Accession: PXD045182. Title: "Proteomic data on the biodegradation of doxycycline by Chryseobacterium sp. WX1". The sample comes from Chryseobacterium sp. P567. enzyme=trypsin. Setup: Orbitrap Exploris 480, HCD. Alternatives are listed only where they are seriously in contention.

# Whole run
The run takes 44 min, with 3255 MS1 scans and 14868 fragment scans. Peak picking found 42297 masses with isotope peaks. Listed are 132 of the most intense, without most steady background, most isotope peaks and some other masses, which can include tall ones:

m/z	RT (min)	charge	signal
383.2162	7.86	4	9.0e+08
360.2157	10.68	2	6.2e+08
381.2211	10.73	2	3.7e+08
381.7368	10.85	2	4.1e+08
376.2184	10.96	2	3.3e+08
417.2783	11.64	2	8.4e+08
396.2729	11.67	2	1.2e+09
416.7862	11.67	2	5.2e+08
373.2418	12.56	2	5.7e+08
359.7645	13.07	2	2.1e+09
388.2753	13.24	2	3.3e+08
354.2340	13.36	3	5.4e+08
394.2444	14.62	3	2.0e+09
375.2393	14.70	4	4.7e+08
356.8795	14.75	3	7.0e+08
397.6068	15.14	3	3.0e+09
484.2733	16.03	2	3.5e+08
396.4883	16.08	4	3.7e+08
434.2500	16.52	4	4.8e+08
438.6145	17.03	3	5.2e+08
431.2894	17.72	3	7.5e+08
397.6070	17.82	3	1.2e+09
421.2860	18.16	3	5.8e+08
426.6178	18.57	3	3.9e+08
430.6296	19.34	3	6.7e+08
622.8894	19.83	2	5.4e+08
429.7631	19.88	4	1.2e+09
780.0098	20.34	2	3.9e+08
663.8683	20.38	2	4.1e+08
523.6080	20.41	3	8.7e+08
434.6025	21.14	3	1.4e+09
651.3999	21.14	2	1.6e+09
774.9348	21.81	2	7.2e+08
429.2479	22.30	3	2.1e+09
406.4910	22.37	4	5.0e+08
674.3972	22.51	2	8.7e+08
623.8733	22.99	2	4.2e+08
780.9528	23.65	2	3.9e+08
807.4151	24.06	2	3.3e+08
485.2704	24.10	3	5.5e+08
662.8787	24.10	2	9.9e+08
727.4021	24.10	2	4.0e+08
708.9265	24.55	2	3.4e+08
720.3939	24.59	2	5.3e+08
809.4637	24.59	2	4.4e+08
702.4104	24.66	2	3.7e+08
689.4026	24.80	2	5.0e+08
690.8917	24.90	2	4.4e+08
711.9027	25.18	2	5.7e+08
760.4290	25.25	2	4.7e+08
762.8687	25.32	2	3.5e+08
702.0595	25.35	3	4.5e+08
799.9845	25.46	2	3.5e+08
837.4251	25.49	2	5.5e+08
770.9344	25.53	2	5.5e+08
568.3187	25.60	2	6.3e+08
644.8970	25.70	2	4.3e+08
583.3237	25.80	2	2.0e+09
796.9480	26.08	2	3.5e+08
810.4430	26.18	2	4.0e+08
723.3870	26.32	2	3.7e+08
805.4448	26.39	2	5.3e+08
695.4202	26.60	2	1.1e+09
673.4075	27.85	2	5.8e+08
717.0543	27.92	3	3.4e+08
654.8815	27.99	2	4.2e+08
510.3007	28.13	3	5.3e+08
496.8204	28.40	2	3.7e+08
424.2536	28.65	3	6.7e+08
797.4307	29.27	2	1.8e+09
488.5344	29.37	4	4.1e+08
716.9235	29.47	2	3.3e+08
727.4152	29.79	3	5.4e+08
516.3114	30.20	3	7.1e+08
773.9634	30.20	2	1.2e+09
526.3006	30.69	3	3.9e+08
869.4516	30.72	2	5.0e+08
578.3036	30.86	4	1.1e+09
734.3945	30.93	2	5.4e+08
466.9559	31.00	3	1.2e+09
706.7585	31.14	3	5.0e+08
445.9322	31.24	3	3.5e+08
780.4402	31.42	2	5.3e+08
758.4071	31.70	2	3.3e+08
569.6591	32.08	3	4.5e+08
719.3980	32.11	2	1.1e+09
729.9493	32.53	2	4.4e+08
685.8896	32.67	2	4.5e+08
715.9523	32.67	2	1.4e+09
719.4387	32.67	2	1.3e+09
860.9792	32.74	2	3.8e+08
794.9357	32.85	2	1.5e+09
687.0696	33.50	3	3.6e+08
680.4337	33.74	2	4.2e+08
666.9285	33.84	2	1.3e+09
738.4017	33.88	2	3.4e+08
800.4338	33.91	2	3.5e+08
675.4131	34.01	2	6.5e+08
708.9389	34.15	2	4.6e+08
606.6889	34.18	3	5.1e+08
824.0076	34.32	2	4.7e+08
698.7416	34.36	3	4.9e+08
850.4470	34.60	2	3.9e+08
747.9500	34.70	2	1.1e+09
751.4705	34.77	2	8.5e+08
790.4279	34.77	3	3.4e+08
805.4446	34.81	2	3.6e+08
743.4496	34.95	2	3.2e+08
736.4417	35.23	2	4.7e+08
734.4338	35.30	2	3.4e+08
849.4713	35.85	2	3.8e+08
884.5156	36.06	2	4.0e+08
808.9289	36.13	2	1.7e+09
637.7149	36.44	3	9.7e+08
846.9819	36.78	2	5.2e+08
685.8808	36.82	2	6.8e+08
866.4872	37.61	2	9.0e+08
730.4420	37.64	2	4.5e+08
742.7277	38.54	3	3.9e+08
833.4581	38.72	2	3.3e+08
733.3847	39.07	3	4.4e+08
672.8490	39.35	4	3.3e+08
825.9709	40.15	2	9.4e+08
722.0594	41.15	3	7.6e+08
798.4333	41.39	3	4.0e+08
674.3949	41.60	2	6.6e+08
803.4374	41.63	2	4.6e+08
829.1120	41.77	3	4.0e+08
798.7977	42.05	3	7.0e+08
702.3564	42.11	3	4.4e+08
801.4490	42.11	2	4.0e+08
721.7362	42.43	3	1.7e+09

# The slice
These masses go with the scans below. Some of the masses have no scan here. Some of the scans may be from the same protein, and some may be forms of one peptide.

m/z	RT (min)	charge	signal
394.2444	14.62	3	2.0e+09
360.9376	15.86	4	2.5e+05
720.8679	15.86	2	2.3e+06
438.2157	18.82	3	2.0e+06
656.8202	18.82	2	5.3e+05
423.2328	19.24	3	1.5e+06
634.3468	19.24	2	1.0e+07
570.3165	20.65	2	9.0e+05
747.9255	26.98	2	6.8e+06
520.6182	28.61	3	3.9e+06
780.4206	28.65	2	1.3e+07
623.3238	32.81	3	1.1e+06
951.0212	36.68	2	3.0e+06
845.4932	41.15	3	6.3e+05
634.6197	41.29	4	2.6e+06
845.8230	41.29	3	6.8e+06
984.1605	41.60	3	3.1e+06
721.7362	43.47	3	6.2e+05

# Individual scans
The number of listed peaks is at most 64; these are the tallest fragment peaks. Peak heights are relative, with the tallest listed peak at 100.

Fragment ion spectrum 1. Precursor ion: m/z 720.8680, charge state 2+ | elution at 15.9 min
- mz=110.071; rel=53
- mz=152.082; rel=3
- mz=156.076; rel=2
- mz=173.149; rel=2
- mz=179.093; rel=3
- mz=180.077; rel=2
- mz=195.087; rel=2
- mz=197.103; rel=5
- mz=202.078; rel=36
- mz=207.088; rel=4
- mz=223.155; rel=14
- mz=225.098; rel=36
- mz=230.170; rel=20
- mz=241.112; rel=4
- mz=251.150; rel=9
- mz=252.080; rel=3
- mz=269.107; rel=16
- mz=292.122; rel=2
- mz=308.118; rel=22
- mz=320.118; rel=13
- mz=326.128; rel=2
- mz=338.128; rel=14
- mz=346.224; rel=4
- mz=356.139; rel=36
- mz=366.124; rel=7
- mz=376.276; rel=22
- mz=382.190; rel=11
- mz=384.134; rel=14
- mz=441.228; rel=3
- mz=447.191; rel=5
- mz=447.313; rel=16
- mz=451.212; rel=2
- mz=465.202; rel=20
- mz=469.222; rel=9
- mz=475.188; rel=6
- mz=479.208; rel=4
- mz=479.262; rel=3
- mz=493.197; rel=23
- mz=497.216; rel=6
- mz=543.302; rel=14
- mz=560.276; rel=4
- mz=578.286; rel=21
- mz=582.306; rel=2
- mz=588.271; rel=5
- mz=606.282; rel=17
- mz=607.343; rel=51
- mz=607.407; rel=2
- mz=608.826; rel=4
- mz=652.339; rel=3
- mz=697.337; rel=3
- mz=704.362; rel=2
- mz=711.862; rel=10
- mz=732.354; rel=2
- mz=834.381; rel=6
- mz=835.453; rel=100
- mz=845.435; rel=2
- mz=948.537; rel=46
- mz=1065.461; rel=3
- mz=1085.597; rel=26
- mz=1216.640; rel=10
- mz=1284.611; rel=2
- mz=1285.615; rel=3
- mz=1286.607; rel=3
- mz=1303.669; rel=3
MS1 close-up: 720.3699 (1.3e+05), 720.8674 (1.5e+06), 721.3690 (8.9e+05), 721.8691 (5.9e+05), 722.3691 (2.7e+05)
Fragment ions:
m/z 376.276: y1
m/z 447.313: y2
m/z 607.343: y3
m/z 835.453: y5
m/z 948.537: y6
m/z 1085.597: y7
m/z 543.302: y7 2+
m/z 1216.640: y8
m/z 608.826: y8 2+
m/z 1303.669: y9
m/z 652.339: y9 2+
m/z 225.098: b2
m/z 356.139: b3
m/z 493.197: b4
m/z 606.282: b5
m/z 1065.461: b9
m/z 704.362: y4-H2O
m/z 207.088: b2-H2O
m/z 338.128: b3-H2O
m/z 475.188: b4-H2O
m/z 588.271: b5-H2O
m/z 197.103: a2
m/z 465.202: a4
m/z 578.286: a5
m/z 711.862: p-H2O 2+
m/z 223.155: int HI-CO
m/z 241.112: int MH-CO
m/z 251.150: int HI
m/z 269.107: int MH
m/z 382.190: int MHI
m/z 469.222: int SMHI
m/z 479.262: int HIID
m/z 110.071: immonium H
m/z 230.170: cleaved tag
Call: HSMHIIDC[Carbamidomethyl]AK[TMT6plex]
Chance of being right: 0.99
Alternative assignments: none

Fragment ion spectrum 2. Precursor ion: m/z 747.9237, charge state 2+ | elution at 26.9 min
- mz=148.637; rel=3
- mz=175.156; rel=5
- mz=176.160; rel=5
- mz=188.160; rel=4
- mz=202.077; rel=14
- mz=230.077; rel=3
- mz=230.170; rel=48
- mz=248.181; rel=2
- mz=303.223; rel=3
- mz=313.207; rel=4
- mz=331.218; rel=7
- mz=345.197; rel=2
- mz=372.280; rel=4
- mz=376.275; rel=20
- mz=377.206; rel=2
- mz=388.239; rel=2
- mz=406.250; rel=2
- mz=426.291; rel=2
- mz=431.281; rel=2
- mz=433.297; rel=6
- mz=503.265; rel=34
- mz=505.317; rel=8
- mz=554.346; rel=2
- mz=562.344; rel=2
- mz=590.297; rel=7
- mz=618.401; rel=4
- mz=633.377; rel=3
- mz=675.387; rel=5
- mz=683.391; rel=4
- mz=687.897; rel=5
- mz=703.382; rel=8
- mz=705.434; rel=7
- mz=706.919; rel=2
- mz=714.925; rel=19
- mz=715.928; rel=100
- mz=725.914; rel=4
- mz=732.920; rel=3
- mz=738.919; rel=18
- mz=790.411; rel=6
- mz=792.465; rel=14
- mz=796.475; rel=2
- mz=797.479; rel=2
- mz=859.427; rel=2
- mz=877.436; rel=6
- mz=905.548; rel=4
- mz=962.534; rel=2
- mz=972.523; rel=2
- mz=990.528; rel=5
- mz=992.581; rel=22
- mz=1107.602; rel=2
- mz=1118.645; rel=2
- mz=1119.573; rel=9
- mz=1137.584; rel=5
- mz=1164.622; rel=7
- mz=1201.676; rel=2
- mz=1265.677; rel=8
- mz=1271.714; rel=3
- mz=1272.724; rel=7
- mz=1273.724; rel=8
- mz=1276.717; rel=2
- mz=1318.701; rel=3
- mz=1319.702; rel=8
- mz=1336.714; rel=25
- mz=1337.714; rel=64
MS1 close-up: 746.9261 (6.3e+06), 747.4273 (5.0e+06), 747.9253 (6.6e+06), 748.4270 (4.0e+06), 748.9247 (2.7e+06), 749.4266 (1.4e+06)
Fragment ions:
m/z 376.275: y1
m/z 505.317: y2
m/z 618.401: y3
m/z 705.434: y4
m/z 792.465: y5
m/z 905.548: y6
m/z 992.581: y7
m/z 1107.602: y8
m/z 1164.622: y9
m/z 331.218: b1
m/z 388.239: b2
m/z 503.265: b3
m/z 590.297: b4
m/z 703.382: b5
m/z 790.411: b6
m/z 877.436: b7
m/z 990.528: b8
m/z 1119.573: b9
m/z 859.427: b7-H2O
m/z 972.523: b8-H2O
m/z 303.223: a1
m/z 675.387: a5
m/z 962.534: a8
m/z 738.919: p-H2O 2+
m/z 230.170: cleaved tag
Call: [TMT6plex]-TGDSLSSLEK[TMT6plex]
Chance of being right: 0.99
Alternative assignments: none

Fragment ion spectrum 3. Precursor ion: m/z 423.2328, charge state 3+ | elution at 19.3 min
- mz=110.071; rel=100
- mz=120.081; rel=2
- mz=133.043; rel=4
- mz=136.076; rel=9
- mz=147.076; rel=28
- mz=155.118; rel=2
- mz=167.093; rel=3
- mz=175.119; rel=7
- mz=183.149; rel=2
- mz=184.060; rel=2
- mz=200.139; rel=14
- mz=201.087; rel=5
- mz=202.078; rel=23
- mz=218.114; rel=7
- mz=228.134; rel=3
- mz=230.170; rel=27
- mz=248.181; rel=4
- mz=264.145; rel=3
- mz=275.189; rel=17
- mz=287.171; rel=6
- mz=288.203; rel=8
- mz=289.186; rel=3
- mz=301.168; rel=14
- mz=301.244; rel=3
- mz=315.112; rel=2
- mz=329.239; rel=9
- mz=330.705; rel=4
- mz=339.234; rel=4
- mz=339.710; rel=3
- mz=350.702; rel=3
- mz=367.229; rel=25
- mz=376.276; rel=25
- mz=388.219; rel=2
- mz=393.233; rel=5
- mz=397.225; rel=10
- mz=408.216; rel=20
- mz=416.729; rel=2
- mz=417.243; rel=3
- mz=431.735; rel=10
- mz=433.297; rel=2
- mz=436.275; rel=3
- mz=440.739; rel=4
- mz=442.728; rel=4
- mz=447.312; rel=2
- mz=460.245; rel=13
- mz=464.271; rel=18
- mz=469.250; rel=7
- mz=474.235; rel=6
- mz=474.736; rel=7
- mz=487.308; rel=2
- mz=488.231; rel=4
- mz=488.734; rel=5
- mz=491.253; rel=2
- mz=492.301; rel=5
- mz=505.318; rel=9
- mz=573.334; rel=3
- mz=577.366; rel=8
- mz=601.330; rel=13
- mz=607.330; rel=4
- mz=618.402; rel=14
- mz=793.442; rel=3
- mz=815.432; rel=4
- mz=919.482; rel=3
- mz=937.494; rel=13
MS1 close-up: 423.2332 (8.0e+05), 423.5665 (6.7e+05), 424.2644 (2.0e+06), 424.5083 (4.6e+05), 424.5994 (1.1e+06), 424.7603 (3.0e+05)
Fragment ions:
m/z 147.076: y1
m/z 218.114: y2
m/z 388.219: y4
m/z 367.229: b1
m/z 577.366: b3
m/z 289.186: b3 2+
m/z 339.710: b4 2+
m/z 793.442: b5
m/z 397.225: b5 2+
m/z 440.739: b6 2+
m/z 937.494: b7
m/z 469.250: b7 2+
m/z 201.087: y2-NH3
m/z 330.705: b4-H2O 2+
m/z 431.735: b6-H2O 2+
m/z 919.482: b7-H2O
m/z 460.245: b7-H2O 2+
m/z 339.234: a1
m/z 110.071: immonium H
m/z 230.170: cleaved tag
Call: [TMT6plex]-HPLTDSGLAQ
Chance of being right: 0.99
Alternative assignments: none

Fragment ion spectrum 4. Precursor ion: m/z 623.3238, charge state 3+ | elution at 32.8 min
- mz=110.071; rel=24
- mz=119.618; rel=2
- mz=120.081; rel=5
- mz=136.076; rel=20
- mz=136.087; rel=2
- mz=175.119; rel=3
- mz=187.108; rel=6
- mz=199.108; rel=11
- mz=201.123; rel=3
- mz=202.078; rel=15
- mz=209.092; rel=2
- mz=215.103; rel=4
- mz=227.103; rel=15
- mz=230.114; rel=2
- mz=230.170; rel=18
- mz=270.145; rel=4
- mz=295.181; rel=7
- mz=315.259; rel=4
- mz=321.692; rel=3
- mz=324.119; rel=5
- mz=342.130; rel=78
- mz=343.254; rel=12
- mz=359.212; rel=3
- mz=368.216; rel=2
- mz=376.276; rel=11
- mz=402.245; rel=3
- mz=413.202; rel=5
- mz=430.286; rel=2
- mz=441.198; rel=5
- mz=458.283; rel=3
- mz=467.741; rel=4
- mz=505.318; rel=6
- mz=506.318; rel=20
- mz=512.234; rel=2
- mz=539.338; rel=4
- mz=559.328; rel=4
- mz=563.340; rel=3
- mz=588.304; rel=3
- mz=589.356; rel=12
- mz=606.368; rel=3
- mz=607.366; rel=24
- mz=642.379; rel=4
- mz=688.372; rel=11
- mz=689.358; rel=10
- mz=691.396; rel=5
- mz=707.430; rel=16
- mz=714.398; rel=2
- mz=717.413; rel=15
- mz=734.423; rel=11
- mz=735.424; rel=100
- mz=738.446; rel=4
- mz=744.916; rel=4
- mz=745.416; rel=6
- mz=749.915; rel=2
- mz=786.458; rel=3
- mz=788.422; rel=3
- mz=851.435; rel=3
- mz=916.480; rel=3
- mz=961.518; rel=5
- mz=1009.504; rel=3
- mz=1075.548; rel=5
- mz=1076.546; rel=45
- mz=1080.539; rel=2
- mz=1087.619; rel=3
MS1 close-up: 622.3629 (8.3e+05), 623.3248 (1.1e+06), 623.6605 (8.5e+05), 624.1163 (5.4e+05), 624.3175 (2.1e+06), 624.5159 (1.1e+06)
Fragment ions:
m/z 175.119: y1
m/z 402.245: y3
m/z 588.304: y5
m/z 689.358: y6
m/z 788.422: y7
m/z 916.480: y9
m/z 430.286: b2
m/z 559.328: b3
m/z 688.372: b4
m/z 851.435: b5
m/z 1009.504: b7
m/z 1080.539: b8
m/z 136.076: immonium Y
m/z 230.170: cleaved tag
Call: [TMT6plex]-SIEEYTGAVTADINR
Chance of being right: 0.90
Alternative assignments: none

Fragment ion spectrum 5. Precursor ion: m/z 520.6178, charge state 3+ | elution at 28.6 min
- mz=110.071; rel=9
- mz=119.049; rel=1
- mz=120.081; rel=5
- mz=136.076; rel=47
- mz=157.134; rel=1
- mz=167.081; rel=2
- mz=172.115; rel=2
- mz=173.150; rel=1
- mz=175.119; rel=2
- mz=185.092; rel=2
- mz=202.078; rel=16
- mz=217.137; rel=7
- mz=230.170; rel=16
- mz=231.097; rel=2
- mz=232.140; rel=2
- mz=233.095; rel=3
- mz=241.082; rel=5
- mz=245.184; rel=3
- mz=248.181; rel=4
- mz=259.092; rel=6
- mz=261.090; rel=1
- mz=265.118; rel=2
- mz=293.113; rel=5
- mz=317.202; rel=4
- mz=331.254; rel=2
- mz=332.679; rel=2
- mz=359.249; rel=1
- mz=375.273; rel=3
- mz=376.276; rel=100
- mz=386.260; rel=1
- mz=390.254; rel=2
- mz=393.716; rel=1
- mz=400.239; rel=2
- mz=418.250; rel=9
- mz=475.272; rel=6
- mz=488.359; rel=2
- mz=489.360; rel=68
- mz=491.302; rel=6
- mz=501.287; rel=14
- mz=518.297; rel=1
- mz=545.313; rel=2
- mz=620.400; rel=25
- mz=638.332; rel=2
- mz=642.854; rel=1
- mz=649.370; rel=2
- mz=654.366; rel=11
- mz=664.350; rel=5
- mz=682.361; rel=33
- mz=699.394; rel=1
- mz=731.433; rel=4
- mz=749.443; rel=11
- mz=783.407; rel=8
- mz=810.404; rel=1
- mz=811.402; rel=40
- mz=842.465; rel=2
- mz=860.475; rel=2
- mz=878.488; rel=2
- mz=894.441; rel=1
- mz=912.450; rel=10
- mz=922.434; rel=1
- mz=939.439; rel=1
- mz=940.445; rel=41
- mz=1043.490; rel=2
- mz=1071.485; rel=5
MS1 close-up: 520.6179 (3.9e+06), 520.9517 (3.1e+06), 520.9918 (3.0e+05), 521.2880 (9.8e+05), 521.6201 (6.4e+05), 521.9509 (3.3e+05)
Fragment ions:
m/z 376.276: y1
m/z 489.360: y2
m/z 245.184: y2 2+
m/z 620.400: y3
m/z 749.443: y4
m/z 878.488: y5
m/z 317.202: b1
m/z 418.250: b2
m/z 682.361: b4
m/z 811.402: b5
m/z 940.445: b6
m/z 1071.485: b7
m/z 359.249: y1-NH3
m/z 731.433: y4-H2O
m/z 860.475: y5-H2O
m/z 400.239: b2-H2O
m/z 501.287: b3-H2O
m/z 664.350: b4-H2O
m/z 922.434: b6-H2O
m/z 390.254: a2
m/z 491.302: a3
m/z 654.366: a4
m/z 783.407: a5
m/z 912.450: a6
m/z 1043.490: a7
m/z 231.097: int EE-CO
m/z 233.095: int EM-CO
m/z 241.082: int EE-H2O
m/z 259.092: int EE
m/z 261.090: int EM
m/z 265.118: int TY
m/z 293.113: int YE
m/z 136.076: immonium Y
m/z 230.170: cleaved tag
Call: [TMT6plex]-STTYEEMIK[TMT6plex]
Chance of being right: 0.99
Alternative assignments: none

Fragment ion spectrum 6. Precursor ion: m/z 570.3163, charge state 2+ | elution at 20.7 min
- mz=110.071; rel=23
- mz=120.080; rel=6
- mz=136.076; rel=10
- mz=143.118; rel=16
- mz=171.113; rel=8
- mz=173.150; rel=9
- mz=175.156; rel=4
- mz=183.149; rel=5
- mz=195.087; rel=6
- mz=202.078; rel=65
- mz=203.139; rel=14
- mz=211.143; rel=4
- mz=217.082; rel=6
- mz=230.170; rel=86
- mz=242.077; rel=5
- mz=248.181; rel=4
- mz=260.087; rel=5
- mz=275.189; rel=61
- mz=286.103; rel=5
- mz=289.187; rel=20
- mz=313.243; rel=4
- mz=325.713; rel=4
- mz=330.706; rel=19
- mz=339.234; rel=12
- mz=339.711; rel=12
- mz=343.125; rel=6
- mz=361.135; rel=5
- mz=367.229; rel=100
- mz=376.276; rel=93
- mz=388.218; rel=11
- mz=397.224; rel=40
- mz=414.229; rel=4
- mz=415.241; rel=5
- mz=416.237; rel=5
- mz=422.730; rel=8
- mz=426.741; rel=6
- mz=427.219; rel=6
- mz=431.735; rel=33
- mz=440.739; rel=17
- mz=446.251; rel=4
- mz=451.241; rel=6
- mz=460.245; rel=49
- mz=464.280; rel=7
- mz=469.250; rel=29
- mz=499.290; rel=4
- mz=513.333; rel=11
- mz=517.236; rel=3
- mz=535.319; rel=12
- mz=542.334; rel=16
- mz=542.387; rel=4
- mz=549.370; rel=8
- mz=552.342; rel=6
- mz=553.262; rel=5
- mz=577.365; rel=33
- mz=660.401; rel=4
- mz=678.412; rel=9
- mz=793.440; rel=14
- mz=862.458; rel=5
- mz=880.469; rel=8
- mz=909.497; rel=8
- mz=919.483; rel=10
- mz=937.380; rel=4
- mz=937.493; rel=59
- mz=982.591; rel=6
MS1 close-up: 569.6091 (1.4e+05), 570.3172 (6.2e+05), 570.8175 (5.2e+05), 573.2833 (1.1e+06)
Compared with scan 3, this peptide measures about 128.06 Da lighter. Recurring here: that scan's b1, b3, b4 2+, b5, b5 2+, b6 2+, b7 and b7 2+.
Fragment ions:
m/z 203.139: y2
m/z 367.229: b1
m/z 464.280: b2
m/z 577.365: b3
m/z 678.412: b4
m/z 339.711: b4 2+
m/z 793.440: b5
m/z 397.224: b5 2+
m/z 880.469: b6
m/z 440.739: b6 2+
m/z 937.493: b7
m/z 469.250: b7 2+
m/z 660.401: b4-H2O
m/z 330.706: b4-H2O 2+
m/z 388.218: b5-H2O 2+
m/z 862.458: b6-H2O
m/z 431.735: b6-H2O 2+
m/z 919.483: b7-H2O
m/z 460.245: b7-H2O 2+
m/z 339.234: a1
m/z 549.370: a3
m/z 909.497: a7
m/z 143.118: int GL-CO
m/z 171.113: int GL
m/z 183.149: int PL-CO
m/z 211.143: int PL
m/z 217.082: int TD
m/z 242.077: int DSG-H2O
m/z 260.087: int DSG
m/z 361.135: int TDSG
m/z 427.219: int PLTD
m/z 110.071: immonium H
m/z 230.170: cleaved tag
Call: [TMT6plex]-HPLTDSGLA
Chance of being right: 0.99
Alternative assignments: none

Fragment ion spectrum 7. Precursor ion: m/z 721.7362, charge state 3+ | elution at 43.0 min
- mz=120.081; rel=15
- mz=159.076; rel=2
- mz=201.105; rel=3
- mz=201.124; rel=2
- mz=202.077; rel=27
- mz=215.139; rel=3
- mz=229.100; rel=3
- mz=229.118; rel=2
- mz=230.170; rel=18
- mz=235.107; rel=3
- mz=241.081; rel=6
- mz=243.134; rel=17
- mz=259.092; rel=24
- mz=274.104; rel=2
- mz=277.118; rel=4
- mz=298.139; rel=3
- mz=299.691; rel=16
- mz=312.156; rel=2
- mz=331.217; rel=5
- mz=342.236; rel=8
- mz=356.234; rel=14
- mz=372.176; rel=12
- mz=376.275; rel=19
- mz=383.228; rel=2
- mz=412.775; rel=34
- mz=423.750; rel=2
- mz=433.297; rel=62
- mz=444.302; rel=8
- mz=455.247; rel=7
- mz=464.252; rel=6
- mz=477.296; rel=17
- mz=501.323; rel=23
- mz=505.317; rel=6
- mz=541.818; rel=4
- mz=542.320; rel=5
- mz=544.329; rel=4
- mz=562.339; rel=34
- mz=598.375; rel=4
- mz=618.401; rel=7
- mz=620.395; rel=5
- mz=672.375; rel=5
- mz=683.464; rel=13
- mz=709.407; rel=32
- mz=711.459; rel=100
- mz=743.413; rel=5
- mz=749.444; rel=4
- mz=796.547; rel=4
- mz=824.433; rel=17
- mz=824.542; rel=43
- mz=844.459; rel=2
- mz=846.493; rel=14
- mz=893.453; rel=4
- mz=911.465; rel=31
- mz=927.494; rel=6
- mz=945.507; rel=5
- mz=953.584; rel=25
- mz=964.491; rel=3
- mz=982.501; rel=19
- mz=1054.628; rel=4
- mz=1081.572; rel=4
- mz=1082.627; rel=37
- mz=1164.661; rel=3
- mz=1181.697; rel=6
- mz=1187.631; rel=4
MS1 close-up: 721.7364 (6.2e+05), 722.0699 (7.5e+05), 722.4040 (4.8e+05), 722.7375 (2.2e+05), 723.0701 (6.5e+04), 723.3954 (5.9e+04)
Fragment ions:
m/z 376.275: y1
m/z 433.297: y2
m/z 562.339: y3
m/z 709.407: y4
m/z 824.433: y5
m/z 911.465: y6
m/z 982.501: y7
m/z 1081.572: y8
m/z 331.217: b1
m/z 444.302: b2
m/z 501.323: b3
m/z 598.375: b4
m/z 711.459: b5
m/z 824.542: b6
m/z 953.584: b7
m/z 1082.627: b8
m/z 1181.697: b9
m/z 544.329: y3-H2O
m/z 893.453: y6-H2O
m/z 964.491: y7-H2O
m/z 683.464: a5
m/z 796.547: a6
m/z 1054.628: a8
m/z 159.076: int AS
m/z 201.124: int EV-CO
m/z 215.139: int IE-CO
m/z 229.118: int EV
m/z 241.081: int EE-H2O
m/z 243.134: int IE
m/z 259.092: int EE
m/z 274.104: int ASD
m/z 277.118: int FE
m/z 372.176: int IEE
m/z 120.081: immonium F
m/z 230.170: cleaved tag
Call: [TMT6plex]-TLGPIIEEVASDFEGK[TMT6plex]
Chance of being right: 0.99
Alternative assignments: none

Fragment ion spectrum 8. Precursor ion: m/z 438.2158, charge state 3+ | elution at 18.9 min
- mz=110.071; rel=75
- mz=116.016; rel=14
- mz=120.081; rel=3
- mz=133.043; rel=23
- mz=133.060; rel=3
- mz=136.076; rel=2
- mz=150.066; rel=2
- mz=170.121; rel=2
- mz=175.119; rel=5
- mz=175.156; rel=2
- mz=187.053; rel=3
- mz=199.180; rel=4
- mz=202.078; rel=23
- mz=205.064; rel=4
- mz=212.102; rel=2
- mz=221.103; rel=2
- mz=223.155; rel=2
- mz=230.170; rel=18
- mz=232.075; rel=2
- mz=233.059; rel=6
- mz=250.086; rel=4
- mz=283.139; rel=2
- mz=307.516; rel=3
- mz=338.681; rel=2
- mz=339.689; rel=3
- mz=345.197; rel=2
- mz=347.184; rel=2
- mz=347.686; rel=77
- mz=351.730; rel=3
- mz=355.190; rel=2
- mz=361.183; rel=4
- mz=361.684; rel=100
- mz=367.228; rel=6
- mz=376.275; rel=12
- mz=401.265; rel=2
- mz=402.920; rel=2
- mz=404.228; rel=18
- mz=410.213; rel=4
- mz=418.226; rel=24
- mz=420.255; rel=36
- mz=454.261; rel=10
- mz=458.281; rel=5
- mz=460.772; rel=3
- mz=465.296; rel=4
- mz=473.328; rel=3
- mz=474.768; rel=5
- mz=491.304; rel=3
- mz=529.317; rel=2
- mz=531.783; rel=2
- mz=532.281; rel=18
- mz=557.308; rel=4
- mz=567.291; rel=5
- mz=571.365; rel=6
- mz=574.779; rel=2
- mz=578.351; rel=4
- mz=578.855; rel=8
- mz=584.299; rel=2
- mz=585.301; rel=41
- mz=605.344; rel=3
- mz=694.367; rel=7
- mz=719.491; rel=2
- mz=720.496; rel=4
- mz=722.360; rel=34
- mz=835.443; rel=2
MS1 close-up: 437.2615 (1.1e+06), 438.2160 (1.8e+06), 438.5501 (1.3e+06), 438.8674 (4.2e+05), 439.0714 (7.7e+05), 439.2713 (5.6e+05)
Fragment ions:
m/z 250.086: y2
m/z 367.228: b1
m/z 454.261: b2
m/z 585.301: b3
m/z 722.360: b4
m/z 361.684: b4 2+
m/z 835.443: b5
m/z 418.226: b5 2+
m/z 474.768: b6 2+
m/z 532.281: b7 2+
m/z 232.075: y2-H2O
m/z 567.291: b3-H2O
m/z 557.308: a3
m/z 694.367: a4
m/z 110.071: immonium H
m/z 133.043: immonium C(cam)
m/z 230.170: cleaved tag
Call: [TMT6plex]-HSMHIIDC[Carbamidomethyl]A
Chance of being right: 0.99
Alternative assignments: none

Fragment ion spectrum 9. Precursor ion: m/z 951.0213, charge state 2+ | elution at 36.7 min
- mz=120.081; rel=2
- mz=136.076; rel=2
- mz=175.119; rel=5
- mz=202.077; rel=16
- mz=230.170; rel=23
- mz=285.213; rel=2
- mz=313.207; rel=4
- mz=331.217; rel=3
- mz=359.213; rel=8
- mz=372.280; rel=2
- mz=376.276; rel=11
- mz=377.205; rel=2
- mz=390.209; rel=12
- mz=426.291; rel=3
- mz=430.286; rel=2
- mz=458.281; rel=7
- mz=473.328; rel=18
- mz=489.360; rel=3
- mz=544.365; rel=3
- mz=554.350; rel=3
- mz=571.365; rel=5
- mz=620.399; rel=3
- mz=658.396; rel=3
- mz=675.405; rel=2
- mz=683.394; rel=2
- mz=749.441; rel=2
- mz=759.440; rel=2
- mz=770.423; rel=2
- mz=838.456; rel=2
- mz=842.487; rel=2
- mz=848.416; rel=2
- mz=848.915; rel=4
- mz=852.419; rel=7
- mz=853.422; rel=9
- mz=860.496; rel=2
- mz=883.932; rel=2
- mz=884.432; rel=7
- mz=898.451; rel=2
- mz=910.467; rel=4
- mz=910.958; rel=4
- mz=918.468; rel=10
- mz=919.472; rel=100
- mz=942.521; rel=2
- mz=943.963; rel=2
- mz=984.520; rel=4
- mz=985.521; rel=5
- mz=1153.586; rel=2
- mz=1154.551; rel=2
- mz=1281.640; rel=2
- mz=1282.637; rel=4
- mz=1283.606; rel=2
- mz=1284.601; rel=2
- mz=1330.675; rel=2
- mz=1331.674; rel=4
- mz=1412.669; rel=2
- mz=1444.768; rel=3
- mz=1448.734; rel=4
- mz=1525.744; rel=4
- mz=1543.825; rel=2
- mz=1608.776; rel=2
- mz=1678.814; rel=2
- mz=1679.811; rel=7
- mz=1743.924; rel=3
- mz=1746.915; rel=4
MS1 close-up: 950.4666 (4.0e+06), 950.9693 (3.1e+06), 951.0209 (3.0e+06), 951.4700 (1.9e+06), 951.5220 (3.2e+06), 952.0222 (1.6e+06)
Compared with scan 5, the neutral mass is about 341.20 Da heavier. Recurring here: scan 5's y1, y2, y3 and y4. Shifted by that mass: scan 5's b1 to 658.396 (b4 here), b2 to 759.440 (b5 here), b6 to 1281.640 (b9 here), b7 to 1412.669 (b10 here).
Fragment ions:
m/z 376.276: y1
m/z 489.360: y2
m/z 620.399: y3
m/z 749.441: y4
m/z 1330.675: y9
m/z 359.213: b1
m/z 458.281: b2
m/z 571.365: b3
m/z 658.396: b4
m/z 759.440: b5
m/z 860.496: b6
m/z 1281.640: b9
m/z 1412.669: b10
m/z 842.487: b6-H2O
m/z 331.217: a1
m/z 430.286: a2
m/z 136.076: immonium Y
m/z 230.170: cleaved tag
Call: [TMT6plex]-EVLSTTYEEMIK[TMT6plex]
Chance of being right: 0.99
Alternative assignments: none

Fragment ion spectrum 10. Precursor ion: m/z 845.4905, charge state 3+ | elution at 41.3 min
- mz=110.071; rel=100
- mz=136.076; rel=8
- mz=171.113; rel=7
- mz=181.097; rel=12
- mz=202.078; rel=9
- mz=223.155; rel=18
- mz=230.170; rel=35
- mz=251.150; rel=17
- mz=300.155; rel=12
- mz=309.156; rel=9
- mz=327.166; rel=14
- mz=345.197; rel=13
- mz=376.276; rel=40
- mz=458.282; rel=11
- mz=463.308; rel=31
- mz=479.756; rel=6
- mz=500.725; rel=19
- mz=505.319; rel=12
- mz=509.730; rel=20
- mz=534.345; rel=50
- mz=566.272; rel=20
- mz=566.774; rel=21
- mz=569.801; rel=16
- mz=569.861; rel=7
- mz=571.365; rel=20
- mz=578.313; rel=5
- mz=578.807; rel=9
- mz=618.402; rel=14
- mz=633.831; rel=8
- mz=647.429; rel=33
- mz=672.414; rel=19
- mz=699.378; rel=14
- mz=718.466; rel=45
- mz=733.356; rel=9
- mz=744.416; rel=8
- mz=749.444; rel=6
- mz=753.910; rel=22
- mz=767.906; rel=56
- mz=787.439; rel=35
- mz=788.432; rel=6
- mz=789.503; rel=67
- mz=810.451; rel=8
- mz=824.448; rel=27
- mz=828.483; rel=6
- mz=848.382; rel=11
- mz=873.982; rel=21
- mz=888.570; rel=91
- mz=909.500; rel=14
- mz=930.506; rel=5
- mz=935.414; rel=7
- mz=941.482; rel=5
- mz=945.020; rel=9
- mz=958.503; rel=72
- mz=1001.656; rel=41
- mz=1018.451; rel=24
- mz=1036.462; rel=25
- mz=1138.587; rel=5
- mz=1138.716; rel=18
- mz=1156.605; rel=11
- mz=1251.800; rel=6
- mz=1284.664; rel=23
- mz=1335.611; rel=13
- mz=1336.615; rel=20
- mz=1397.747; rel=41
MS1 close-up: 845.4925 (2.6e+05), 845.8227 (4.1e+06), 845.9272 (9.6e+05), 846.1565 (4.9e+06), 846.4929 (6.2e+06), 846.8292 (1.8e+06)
Fragment ions:
m/z 376.276: y1
m/z 463.308: y2
m/z 534.345: y3
m/z 647.429: y4
m/z 718.466: y5
m/z 789.503: y6
m/z 888.570: y7
m/z 1001.656: y8
m/z 1138.716: y9
m/z 569.861: y9 2+
m/z 1251.800: y10
m/z 345.197: b1
m/z 458.282: b2
m/z 571.365: b3
m/z 672.414: b4
m/z 223.155: y2-H2O 2+
m/z 1138.587: b9-NH3
m/z 171.113: int VA
m/z 251.150: int LH
m/z 309.156: int PTQ-H2O
m/z 327.166: int PTQ
m/z 110.071: immonium H
m/z 230.170: cleaved tag
Call: [TMT6plex]-DLLTNGNPTQLHIVAAIASK[TMT6plex]
Chance of being right: 0.90
Alternative assignments: none

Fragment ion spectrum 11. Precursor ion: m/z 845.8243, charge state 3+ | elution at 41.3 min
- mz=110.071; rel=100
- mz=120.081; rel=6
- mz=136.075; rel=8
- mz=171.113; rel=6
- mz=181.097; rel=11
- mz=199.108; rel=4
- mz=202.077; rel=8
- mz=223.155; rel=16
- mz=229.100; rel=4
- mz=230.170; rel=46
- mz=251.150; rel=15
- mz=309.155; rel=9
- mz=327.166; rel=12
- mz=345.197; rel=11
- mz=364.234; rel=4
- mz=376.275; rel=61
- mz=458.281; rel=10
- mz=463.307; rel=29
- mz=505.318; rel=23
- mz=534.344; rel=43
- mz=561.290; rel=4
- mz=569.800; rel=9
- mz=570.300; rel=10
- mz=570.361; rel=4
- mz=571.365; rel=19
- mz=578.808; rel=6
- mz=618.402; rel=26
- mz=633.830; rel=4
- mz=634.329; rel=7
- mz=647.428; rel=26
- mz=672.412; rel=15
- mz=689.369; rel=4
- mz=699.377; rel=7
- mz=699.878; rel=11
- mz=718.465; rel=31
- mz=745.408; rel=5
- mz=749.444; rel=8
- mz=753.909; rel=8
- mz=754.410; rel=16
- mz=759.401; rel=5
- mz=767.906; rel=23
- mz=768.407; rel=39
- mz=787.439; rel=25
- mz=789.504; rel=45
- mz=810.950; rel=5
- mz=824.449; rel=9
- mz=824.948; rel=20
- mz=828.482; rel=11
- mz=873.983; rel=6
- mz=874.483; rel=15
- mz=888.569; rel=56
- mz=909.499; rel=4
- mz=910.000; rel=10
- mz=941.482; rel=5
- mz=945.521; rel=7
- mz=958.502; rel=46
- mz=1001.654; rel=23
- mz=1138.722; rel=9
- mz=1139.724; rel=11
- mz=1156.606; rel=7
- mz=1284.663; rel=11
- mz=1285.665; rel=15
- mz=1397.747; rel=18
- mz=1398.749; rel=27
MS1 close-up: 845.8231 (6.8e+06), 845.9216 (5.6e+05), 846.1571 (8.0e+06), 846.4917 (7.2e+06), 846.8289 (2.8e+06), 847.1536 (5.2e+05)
Against scan 10, the neutral mass is about 1.00 Da heavier. Shared peaks include scan 10's y2, y3, y4, y5, y6, y7, y8 and y9.
Fragment ions:
m/z 376.275: y1
m/z 463.307: y2
m/z 534.344: y3
m/z 647.428: y4
m/z 718.465: y5
m/z 789.504: y6
m/z 888.569: y7
m/z 1001.654: y8
m/z 1138.722: y9
m/z 345.197: b1
m/z 458.281: b2
m/z 571.365: b3
m/z 672.412: b4
m/z 787.439: b5
m/z 958.502: b7
m/z 1156.606: b9
m/z 1284.663: b10
m/z 1397.747: b11
m/z 767.906: b12 2+
m/z 824.449: b13 2+
m/z 873.983: b14 2+
m/z 909.499: b15 2+
m/z 223.155: y2-H2O 2+
m/z 941.482: b7-NH3
m/z 171.113: int VA
m/z 181.097: int PT-H2O
m/z 199.108: int PT
m/z 251.150: int LH
m/z 309.155: int PTQ-H2O
m/z 327.166: int PTQ
m/z 364.234: int LHI
m/z 110.071: immonium H
m/z 230.170: cleaved tag
m/z 768.407: b12 2+ isotope
m/z 1139.724: y9 isotope
m/z 1285.665: b10 isotope
m/z 1398.749: b11 isotope
Call: [TMT6plex]-DLLTN[Deamidated]GNPTQLHIVAAIASK[TMT6plex]
Chance of being right: 0.98
Alternative assignments: none

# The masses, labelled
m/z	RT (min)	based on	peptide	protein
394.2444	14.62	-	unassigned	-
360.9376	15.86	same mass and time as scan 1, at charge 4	HSMHIIDC[Carbamidomethyl]AK[TMT6plex]	fsa
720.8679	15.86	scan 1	HSMHIIDC[Carbamidomethyl]AK[TMT6plex]	fsa
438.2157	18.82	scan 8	[TMT6plex]-HSMHIIDC[Carbamidomethyl]A	fsa
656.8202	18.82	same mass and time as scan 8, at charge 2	[TMT6plex]-HSMHIIDC[Carbamidomethyl]A	fsa
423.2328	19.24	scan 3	[TMT6plex]-HPLTDSGLAQ	fsa
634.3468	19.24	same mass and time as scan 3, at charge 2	[TMT6plex]-HPLTDSGLAQ	fsa
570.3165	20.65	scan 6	[TMT6plex]-HPLTDSGLA	fsa
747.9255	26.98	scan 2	[TMT6plex]-TGDSLSSLEK[TMT6plex]	fusA
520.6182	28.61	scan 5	[TMT6plex]-STTYEEMIK[TMT6plex]	fsa
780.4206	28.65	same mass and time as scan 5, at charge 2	[TMT6plex]-STTYEEMIK[TMT6plex]	fsa
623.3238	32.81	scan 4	[TMT6plex]-SIEEYTGAVTADINR	fusA
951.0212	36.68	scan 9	[TMT6plex]-EVLSTTYEEMIK[TMT6plex]	fsa
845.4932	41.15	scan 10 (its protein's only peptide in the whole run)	[TMT6plex]-DLLTNGNPTQLHIVAAIASK[TMT6plex]	Uracil phosphoribosyltransferase (A0A411DK23) (rests on one peptide)
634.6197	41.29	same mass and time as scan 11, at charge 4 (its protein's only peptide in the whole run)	[TMT6plex]-DLLTN[Deamidated]GNPTQLHIVAAIASK[TMT6plex]	Uracil phosphoribosyltransferase (A0A411DK23) (rests on one peptide)
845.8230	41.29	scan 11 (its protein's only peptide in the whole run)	[TMT6plex]-DLLTN[Deamidated]GNPTQLHIVAAIASK[TMT6plex]	Uracil phosphoribosyltransferase (A0A411DK23) (rests on one peptide)
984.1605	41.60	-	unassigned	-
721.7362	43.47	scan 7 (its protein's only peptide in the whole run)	[TMT6plex]-TLGPIIEEVASDFEGK[TMT6plex]	trxA (rests on one peptide)

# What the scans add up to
- Scans 1, 3, 5, 6, 8 and 9: 6 peptides of Probable transaldolase (fsa, A0A411DQB0, Chryseobacterium indologenes). These scans cover residues 61-72, 171-180 and 199-208 of its 217 residues.
- Scans 2 and 4: 2 peptides of Elongation factor G (fusA, A0A411DPR5, Chryseobacterium indologenes). These scans cover residues 435-444 and 660-674 of its 737 residues.